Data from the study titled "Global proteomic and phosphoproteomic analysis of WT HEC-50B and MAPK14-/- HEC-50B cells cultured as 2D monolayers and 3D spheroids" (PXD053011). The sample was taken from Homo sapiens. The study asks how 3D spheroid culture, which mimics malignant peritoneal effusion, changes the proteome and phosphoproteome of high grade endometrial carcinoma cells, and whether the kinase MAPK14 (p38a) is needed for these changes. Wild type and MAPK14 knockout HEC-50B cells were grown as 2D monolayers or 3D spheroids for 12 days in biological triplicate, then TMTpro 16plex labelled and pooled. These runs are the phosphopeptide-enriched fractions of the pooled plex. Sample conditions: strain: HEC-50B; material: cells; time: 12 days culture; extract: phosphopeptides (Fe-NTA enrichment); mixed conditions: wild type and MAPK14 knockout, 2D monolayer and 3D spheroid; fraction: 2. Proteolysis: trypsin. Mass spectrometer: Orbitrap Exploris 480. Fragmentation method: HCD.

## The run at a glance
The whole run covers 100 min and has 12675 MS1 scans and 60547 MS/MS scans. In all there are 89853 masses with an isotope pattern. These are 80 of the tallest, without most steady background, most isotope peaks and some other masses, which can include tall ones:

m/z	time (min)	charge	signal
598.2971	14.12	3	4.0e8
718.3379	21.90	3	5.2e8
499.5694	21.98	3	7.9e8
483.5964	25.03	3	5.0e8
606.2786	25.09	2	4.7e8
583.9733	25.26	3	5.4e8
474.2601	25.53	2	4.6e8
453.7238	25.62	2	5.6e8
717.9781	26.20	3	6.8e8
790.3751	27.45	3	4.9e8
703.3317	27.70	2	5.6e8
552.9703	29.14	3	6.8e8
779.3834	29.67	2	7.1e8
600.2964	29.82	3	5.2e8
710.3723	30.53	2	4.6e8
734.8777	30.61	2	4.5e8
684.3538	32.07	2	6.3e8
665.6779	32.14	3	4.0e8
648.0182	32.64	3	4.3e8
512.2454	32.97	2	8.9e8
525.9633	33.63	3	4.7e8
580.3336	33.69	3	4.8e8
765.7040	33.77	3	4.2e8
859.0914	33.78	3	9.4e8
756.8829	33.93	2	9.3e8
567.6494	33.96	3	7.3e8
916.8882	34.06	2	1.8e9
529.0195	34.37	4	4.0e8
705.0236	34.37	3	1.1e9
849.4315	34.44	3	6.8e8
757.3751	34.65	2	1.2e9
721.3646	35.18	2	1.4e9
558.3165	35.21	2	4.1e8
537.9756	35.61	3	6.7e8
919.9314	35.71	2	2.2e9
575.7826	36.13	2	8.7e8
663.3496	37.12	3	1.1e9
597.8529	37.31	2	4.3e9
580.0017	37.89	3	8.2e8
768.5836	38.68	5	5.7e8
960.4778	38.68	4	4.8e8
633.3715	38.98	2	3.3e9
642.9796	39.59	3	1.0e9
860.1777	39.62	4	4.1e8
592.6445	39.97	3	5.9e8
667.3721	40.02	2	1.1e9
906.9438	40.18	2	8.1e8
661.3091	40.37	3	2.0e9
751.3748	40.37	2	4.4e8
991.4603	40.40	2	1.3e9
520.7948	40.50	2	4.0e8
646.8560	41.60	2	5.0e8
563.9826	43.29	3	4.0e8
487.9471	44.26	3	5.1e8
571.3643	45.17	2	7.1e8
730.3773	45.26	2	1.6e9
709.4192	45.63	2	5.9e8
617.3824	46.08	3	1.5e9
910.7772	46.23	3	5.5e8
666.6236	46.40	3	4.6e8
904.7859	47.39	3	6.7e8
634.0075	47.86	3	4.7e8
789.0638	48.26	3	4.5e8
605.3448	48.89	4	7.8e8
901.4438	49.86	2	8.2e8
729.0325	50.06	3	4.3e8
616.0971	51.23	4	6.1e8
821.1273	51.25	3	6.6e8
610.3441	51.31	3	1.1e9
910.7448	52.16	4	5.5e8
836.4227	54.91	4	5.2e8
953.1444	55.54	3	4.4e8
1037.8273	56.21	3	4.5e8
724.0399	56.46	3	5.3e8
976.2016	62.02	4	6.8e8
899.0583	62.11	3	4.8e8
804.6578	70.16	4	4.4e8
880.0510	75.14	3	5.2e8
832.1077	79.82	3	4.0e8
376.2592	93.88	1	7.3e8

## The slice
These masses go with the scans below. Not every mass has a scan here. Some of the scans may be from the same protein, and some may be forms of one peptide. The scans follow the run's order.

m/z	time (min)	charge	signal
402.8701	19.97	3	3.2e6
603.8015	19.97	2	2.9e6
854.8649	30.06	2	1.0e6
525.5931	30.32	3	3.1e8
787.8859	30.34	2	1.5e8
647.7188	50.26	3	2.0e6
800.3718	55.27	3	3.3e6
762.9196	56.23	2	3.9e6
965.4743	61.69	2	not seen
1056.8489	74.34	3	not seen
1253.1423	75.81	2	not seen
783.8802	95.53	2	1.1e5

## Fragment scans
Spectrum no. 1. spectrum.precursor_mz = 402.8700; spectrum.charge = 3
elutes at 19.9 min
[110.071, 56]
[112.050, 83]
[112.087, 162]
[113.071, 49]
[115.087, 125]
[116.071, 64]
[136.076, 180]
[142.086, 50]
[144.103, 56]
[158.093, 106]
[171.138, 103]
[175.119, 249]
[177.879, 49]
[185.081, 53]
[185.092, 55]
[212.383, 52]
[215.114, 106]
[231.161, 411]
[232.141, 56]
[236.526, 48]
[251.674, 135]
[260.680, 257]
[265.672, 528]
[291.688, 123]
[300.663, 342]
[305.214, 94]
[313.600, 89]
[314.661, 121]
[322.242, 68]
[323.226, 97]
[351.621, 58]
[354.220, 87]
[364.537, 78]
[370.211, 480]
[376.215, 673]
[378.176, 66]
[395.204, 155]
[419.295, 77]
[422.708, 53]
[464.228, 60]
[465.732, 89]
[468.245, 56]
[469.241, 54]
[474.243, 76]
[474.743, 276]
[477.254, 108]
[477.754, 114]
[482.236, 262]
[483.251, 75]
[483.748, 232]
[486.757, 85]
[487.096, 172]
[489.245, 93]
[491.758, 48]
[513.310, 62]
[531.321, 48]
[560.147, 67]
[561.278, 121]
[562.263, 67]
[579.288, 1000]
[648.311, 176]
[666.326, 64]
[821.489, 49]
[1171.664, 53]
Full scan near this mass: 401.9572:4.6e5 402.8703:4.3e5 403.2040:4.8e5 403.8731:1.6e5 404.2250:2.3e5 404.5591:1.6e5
Leading candidate: (+304.21)-RS(+79.97)PSYGR
Reliability: 99%
Protein: Serine/arginine-rich splicing factor 1 (SRSF1, Q07955)
Peak annotations: y1+ (175.119), y2+ (232.141), y3+ (395.204), y4+ (482.236), y5+ (579.288), b1++ (231.161), b2++ (314.661), y1-NH3+ (158.093), y2-NH3+ (215.114), y3-NH3+ (378.176), y4-H2O+ (464.228), y5-H2O+ (561.278), y5-NH3+ (562.263), y6-H3PO4+ (648.311), b2-H3PO4++ (265.672), precursor-H3PO4+++ (370.211), internal PS (185.092), imm R-NH3 (112.087), imm Y (136.076), cleaved tag (305.214)

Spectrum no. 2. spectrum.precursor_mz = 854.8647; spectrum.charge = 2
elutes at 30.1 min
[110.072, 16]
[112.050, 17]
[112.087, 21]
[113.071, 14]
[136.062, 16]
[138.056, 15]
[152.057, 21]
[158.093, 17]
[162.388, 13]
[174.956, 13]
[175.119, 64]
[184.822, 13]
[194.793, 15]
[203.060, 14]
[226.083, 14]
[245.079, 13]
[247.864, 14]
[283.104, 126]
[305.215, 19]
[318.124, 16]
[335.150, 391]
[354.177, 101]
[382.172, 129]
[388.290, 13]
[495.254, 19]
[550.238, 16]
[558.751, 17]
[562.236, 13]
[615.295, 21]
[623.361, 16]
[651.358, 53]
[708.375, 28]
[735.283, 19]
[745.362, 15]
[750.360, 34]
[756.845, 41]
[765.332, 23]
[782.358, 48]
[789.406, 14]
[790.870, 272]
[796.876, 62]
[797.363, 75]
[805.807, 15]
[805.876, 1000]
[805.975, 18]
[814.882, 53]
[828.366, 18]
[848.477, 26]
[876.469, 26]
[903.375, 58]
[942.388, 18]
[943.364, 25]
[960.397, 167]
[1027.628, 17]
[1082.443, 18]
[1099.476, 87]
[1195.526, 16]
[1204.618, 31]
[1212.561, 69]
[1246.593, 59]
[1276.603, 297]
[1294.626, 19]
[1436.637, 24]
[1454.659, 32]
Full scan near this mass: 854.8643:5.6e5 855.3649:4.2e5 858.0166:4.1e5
Leading candidate: (+42.01)-S(+79.97)GGGVIRGPAGNNDC(+57.02)R
Reliability: 99%
Protein: Serine/arginine-rich splicing factor 1 (SRSF1, Q07955)
Peak annotations: y1+ (175.119), y2+ (335.150), y6+ (735.283), y8+ (903.375), y9+ (960.397), y10++ (558.751), y11++ (615.295), y15++ (750.360), y1-NH3+ (158.093), y2-NH3+ (318.124), y9-H2O+ (942.388), y9-NH3+ (943.364), y10-NH3+ (1099.476), y10-NH3++ (550.238), y11-NH3+ (1212.561), b3-H3PO4+ (226.083), b4-H3PO4+ (283.104), b5-H3PO4+ (382.172), b6-H3PO4+ (495.254), b7-H3PO4+ (651.358), b8-H3PO4+ (708.375), b10-H3PO4+ (876.469), b14-H3PO4+ (1276.603), b15-H3PO4+ (1436.637), precursor-H3PO4++ (805.876), imm R-NH3 (112.087)

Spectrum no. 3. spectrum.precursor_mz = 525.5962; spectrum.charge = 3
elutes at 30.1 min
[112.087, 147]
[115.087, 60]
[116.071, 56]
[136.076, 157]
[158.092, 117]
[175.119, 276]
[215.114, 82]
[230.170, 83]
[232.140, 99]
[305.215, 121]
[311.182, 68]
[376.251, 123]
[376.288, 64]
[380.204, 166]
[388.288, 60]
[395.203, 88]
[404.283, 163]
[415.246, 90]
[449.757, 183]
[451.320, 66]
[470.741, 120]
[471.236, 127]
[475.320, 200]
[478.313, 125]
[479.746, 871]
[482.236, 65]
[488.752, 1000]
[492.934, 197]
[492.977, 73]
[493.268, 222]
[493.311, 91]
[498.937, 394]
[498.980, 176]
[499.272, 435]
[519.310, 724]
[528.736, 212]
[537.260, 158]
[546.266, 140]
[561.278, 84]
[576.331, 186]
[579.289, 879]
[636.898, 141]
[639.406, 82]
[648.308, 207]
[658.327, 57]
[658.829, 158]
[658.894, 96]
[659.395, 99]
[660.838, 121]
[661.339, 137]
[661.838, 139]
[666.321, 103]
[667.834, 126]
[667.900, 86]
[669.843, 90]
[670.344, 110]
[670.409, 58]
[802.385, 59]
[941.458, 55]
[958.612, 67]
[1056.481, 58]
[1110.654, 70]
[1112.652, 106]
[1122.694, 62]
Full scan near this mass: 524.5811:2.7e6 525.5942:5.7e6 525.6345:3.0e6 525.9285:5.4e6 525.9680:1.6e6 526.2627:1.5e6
Compared with scan 1, this peptide measures about 368.18 Da heavier. Recurring here: that scan's y1+, y2+, y3+, y4+ and y5+. Shifted by that mass, divided by the ion's charge: that scan's b1++ to 415.246 (b5++ here).
Leading candidate: (+304.21)-VDGPRS(+79.97)PSYGR
Reliability: 90%
Protein: Serine/arginine-rich splicing factor 1 (SRSF1, Q07955)
Peak annotations: y1+ (175.119), y2+ (232.140), y3+ (395.203), y4+ (482.236), y5+ (579.289), y9++ (528.736), b1+ (404.283), b2+ (519.310), b3+ (576.331), b5++ (415.246), y1-NH3+ (158.092), y2-NH3+ (215.114), y5-H2O+ (561.278), y6-H3PO4+ (648.308), y9-H3PO4++ (479.746), y10-H3PO4++ (537.260), b6-H3PO4++ (449.757), a1+ (376.288), precursor-H3PO4+++ (492.934), internal GPR (311.182), imm R-NH3 (112.087), imm Y (136.076), cleaved tag (305.215), precursor-H3PO4+++ isotope (493.268)

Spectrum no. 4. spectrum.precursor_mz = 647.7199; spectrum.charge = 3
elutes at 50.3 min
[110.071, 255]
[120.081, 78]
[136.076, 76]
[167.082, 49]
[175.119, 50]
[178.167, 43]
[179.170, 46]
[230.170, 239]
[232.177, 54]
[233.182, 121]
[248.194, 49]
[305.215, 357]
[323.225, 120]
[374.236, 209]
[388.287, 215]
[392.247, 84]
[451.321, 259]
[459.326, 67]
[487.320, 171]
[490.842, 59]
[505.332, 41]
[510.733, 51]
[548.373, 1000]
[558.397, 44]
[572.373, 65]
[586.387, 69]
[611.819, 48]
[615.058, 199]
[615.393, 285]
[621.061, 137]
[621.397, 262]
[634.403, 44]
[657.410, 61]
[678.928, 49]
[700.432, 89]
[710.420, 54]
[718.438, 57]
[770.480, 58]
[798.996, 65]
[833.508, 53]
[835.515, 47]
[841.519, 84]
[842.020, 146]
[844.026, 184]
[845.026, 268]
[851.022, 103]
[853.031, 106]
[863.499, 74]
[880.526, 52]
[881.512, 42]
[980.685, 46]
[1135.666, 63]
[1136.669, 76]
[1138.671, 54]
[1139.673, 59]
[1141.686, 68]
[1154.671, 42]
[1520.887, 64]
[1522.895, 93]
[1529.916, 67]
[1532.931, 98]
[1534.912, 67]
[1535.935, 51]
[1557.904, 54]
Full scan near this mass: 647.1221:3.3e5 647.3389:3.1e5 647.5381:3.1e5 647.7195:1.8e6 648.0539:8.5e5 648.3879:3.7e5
Leading candidate: (+304.21)-S(+79.97)IVNYK(+304.21)PK(+304.21)
Reliability: 99%
Protein: Alpha-actinin-1 (ACTN1, P12814)
Peak annotations: y1+ (451.321), y2+ (548.373), y3+ (980.685), y3++ (490.842), y4++ (572.373), y6++ (678.928), b2-H3PO4+ (487.320), b3-H3PO4+ (586.387), b4-H3PO4+ (700.432), b5-H3PO4+ (863.499), precursor-H3PO4+++ (615.058), internal NYK(+304.21) (710.420), imm Y (136.076), cleaved tag (305.215), precursor-H3PO4+++ isotope (615.393)

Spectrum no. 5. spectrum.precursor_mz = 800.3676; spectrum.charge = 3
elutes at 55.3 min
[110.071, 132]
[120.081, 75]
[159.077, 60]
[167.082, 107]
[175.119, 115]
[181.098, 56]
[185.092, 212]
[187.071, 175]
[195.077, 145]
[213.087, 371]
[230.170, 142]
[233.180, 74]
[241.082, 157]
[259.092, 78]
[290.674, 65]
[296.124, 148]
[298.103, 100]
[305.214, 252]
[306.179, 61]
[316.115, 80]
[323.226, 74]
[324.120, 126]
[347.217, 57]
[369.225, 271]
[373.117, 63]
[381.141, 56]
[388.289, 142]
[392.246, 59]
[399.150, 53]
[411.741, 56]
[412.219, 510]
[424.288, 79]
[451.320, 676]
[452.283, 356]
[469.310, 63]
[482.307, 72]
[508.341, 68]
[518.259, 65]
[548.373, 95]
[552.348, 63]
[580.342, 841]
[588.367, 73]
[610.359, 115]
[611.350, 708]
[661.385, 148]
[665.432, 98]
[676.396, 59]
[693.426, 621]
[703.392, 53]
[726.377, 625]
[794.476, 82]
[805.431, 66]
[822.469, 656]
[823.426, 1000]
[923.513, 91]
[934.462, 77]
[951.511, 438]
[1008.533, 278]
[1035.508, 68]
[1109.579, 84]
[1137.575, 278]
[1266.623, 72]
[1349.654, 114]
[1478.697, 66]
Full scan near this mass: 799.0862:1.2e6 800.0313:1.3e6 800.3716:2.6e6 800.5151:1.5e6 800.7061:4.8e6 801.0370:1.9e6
Leading candidate: (+304.21)-FQLEEGEET(+79.97)EPDC(+57.02)K(+304.21)
Reliability: 99%
Protein: Coilin (COIL, P38432)
Peak annotations: y1+ (451.320), y2+ (611.350), y2++ (306.179), y3+ (726.377), y4+ (823.426), y4++ (412.219), b1+ (452.283), b2+ (580.342), b3+ (693.426), b4+ (822.469), b5+ (951.511), b6+ (1008.533), b7+ (1137.575), b8+ (1266.623), y5-H2O+ (934.462), y6-H3PO4+ (1035.508), y6-H3PO4++ (518.259), b3-NH3+ (676.396), b9-H3PO4+ (1349.654), b10-H3PO4+ (1478.697), a1+ (424.288), a2+ (552.348), a3+ (665.432), a4+ (794.476), a5+ (923.513), a7+ (1109.579), internal EG-CO (159.077), internal PD-CO (185.092), internal EG (187.071), internal PD (213.087), internal EE-H2O (241.082), internal EE (259.092), internal EEG-H2O (298.103), internal EEG (316.115), internal PDC(+57.02) (373.117), imm F (120.081), cleaved tag (305.214)

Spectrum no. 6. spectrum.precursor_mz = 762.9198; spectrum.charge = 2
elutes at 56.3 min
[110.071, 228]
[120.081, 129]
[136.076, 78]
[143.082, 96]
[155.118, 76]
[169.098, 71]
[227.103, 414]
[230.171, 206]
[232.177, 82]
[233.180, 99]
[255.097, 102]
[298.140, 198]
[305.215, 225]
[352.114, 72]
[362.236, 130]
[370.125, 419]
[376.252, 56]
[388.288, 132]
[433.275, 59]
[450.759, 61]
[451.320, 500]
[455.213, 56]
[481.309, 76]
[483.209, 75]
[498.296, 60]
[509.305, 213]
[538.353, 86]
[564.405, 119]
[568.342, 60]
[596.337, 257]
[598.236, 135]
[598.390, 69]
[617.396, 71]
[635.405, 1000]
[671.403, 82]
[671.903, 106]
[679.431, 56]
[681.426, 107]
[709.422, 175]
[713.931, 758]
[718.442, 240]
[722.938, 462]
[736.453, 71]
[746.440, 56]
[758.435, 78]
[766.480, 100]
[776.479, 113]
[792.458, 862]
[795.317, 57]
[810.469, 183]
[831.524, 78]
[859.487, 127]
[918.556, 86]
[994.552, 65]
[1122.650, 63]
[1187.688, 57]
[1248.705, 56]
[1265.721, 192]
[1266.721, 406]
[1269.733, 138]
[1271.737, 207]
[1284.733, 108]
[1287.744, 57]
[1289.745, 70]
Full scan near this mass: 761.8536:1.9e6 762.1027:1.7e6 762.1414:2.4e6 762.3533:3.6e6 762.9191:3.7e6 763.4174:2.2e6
Leading candidate: (+304.21)-GFSLT(+79.97)PSK(+304.21)
Reliability: 98%
Protein: Coilin (COIL, P38432)
Peak annotations: y1+ (451.320), y2+ (538.353), y3+ (635.405), b1+ (362.236), b2+ (509.305), b3+ (596.337), b4+ (709.422), y3-H2O+ (617.396), y4-H3PO4+ (718.442), y5-H3PO4+ (831.524), y6-H3PO4+ (918.556), b5-H3PO4+ (792.458), a2+ (481.309), a3+ (568.342), a4+ (681.426), precursor-H3PO4++ (713.931), imm F (120.081), cleaved tag (305.215)

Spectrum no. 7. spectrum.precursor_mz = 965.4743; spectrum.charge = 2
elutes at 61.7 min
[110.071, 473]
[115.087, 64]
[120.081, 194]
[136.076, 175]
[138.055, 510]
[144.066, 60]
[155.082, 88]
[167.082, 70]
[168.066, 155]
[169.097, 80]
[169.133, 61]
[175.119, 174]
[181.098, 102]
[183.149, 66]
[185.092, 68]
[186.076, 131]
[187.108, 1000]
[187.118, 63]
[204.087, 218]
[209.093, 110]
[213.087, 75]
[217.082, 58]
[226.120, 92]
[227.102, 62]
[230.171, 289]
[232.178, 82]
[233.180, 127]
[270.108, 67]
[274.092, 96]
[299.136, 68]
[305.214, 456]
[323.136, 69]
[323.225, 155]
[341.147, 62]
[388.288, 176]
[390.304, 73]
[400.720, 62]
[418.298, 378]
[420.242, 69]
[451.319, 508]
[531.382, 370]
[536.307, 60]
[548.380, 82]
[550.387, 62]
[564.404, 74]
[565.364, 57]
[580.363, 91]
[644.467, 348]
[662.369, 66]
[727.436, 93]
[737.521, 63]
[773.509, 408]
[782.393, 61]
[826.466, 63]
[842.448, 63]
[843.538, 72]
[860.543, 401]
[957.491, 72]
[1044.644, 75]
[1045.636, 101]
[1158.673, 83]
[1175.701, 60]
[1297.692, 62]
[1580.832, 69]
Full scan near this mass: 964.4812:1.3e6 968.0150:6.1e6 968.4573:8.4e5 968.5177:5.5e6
Leading candidate: (+304.21)-LIIESPSNTS(+79.97)STEPA
Reliability: 40%
Other contenders: (+304.21)-LIIESPSNT(+79.97)SSTEPA 30%; (+304.21)-LIIESPSNTSS(+79.97)TEPA 20%; (+304.21)-LIIESPSNTSST(+79.97)EPA 5%
Protein: Coilin (COIL, P38432)
Peak annotations (top candidate): y2+ (187.108), b1+ (418.298), b2+ (531.382), b3+ (644.467), b4+ (773.509), b5+ (860.543), b8+ (1158.673), y2-H2O+ (169.097), a1+ (390.304), internal PSN (299.136), cleaved tag (305.214)

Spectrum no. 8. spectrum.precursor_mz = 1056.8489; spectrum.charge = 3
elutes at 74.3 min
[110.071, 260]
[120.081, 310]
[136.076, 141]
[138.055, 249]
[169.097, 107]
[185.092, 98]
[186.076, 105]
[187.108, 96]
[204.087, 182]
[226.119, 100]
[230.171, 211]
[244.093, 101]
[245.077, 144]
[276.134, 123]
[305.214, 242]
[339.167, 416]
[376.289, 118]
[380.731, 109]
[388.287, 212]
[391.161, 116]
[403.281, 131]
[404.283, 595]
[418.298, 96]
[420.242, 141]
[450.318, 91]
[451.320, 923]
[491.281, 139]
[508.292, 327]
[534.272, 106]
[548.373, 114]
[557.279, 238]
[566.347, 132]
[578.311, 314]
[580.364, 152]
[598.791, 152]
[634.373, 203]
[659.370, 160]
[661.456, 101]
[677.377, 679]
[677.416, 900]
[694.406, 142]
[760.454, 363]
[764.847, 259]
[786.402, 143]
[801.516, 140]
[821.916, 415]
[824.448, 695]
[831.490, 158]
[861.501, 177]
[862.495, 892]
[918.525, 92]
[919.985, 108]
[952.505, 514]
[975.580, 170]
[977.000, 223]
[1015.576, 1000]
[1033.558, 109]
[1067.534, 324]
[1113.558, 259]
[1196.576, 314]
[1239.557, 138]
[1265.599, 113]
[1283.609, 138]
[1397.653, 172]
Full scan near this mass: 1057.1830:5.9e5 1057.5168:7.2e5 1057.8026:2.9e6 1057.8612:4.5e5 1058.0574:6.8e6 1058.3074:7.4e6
Leading candidate: (+304.21)-DASVFQDESNMSVLDIPSAT(+79.97)PEK(+304.21)
Reliability: 99%
Protein: Transcription initiation factor TFIID subunit 1 (TAF1, P21675)
Peak annotations: y1+ (451.320), y2+ (580.364), y3+ (677.416), y7+ (1113.558), y7++ (557.279), b1+ (420.242), b2+ (491.281), b3+ (578.311), b4+ (677.377), b5+ (824.448), b6+ (952.505), b7+ (1067.534), b8+ (1196.576), b9+ (1283.609), b10+ (1397.653), y4-H3PO4+ (760.454), y4-H3PO4++ (380.731), y5-H3PO4+ (831.490), y6-H3PO4+ (918.525), y7-H3PO4+ (1015.576), y7-H3PO4++ (508.292), b4-H2O+ (659.370), b9-H2O+ (1265.599), internal SV-H2O (169.097), internal PS (185.092), internal SV (187.108), internal QD (244.093), internal DE (245.077), internal FQ (276.134), internal FQD (391.161), imm F (120.081), cleaved tag (305.214)

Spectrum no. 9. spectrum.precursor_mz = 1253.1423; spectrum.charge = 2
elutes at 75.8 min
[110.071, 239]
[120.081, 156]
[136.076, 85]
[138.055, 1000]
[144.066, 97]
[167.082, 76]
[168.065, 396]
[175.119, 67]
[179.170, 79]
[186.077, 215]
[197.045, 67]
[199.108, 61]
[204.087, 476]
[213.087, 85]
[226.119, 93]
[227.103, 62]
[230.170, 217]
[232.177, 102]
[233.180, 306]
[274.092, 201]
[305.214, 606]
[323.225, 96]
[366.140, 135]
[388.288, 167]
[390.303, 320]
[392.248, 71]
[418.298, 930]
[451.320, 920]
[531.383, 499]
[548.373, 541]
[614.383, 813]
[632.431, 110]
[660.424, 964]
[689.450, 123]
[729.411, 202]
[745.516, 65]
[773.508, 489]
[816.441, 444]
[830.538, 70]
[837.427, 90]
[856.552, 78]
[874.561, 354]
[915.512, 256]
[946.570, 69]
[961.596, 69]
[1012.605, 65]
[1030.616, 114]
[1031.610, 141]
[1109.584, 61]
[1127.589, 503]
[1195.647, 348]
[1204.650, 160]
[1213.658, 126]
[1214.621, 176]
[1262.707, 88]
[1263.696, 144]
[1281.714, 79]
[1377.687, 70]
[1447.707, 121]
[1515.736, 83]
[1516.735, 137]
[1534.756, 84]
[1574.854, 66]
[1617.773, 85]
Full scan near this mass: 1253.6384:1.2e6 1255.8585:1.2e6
Leading candidate: (+304.21)-LLELTSS(+79.97)YSPDVSDYK(+304.21)
Reliability: 80%
Other contenders: (+304.21)-LLELTS(+79.97)SYSPDVSDYK(+304.21) 15%
Protein: Coilin (COIL, P38432)
Peak annotations (top candidate): y1+ (451.320), y2+ (614.383), y3+ (729.411), y4+ (816.441), y5+ (915.512), y7+ (1127.589), y8+ (1214.621), y9+ (1377.687), b1+ (418.298), b2+ (531.383), b3+ (660.424), b4+ (773.508), b5+ (874.561), b6+ (961.596), y7-H2O+ (1109.584), b5-H2O+ (856.552), b7-H3PO4+ (1030.616), a1+ (390.303), a3+ (632.431), a4+ (745.516), internal PD (213.087), imm Y (136.076), cleaved tag (305.214)

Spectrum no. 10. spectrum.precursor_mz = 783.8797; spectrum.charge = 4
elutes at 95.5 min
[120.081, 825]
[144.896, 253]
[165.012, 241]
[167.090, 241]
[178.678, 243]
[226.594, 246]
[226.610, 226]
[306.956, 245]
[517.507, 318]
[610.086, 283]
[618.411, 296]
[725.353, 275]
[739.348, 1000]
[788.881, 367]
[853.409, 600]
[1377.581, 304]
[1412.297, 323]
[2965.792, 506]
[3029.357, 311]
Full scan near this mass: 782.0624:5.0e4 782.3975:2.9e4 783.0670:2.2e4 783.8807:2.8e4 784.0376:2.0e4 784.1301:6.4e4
Leading candidate: not identified

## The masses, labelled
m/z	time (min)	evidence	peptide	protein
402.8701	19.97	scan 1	(+304.21)-RS(+79.97)PSYGR	SRSF1
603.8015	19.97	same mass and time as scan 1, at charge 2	(+304.21)-RS(+79.97)PSYGR	SRSF1
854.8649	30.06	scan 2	(+42.01)-S(+79.97)GGGVIRGPAGNNDC(+57.02)R	SRSF1
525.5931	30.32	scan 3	(+304.21)-VDGPRS(+79.97)PSYGR	SRSF1
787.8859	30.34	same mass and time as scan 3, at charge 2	(+304.21)-VDGPRS(+79.97)PSYGR	SRSF1
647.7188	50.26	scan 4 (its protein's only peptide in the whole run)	(+304.21)-S(+79.97)IVNYK(+304.21)PK(+304.21)	ACTN1 (rests on one peptide)
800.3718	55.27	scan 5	(+304.21)-FQLEEGEET(+79.97)EPDC(+57.02)K(+304.21)	COIL
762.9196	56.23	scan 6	(+304.21)-GFSLT(+79.97)PSK(+304.21)	COIL
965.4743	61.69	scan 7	(+304.21)-LIIESPSNTS(+79.97)STEPA (site uncertain)	COIL
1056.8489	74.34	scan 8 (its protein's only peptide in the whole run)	(+304.21)-DASVFQDESNMSVLDIPSAT(+79.97)PEK(+304.21)	TAF1 (rests on one peptide)
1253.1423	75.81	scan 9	(+304.21)-LLELTSS(+79.97)YSPDVSDYK(+304.21) (site uncertain)	COIL
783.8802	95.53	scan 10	unassigned	-

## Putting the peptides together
- Scans 1, 2 and 3: 3 peptides of Serine/arginine-rich splicing factor 1 (SRSF1, Q07955). These scans cover residues 2-17 and 194-204 of its 248 residues.
- Scans 5, 6, 7 and 9: 4 peptides of Coilin (COIL, P38432). These scans cover residues 114-127, 299-306, 481-496 and 562-576 of its 576 residues.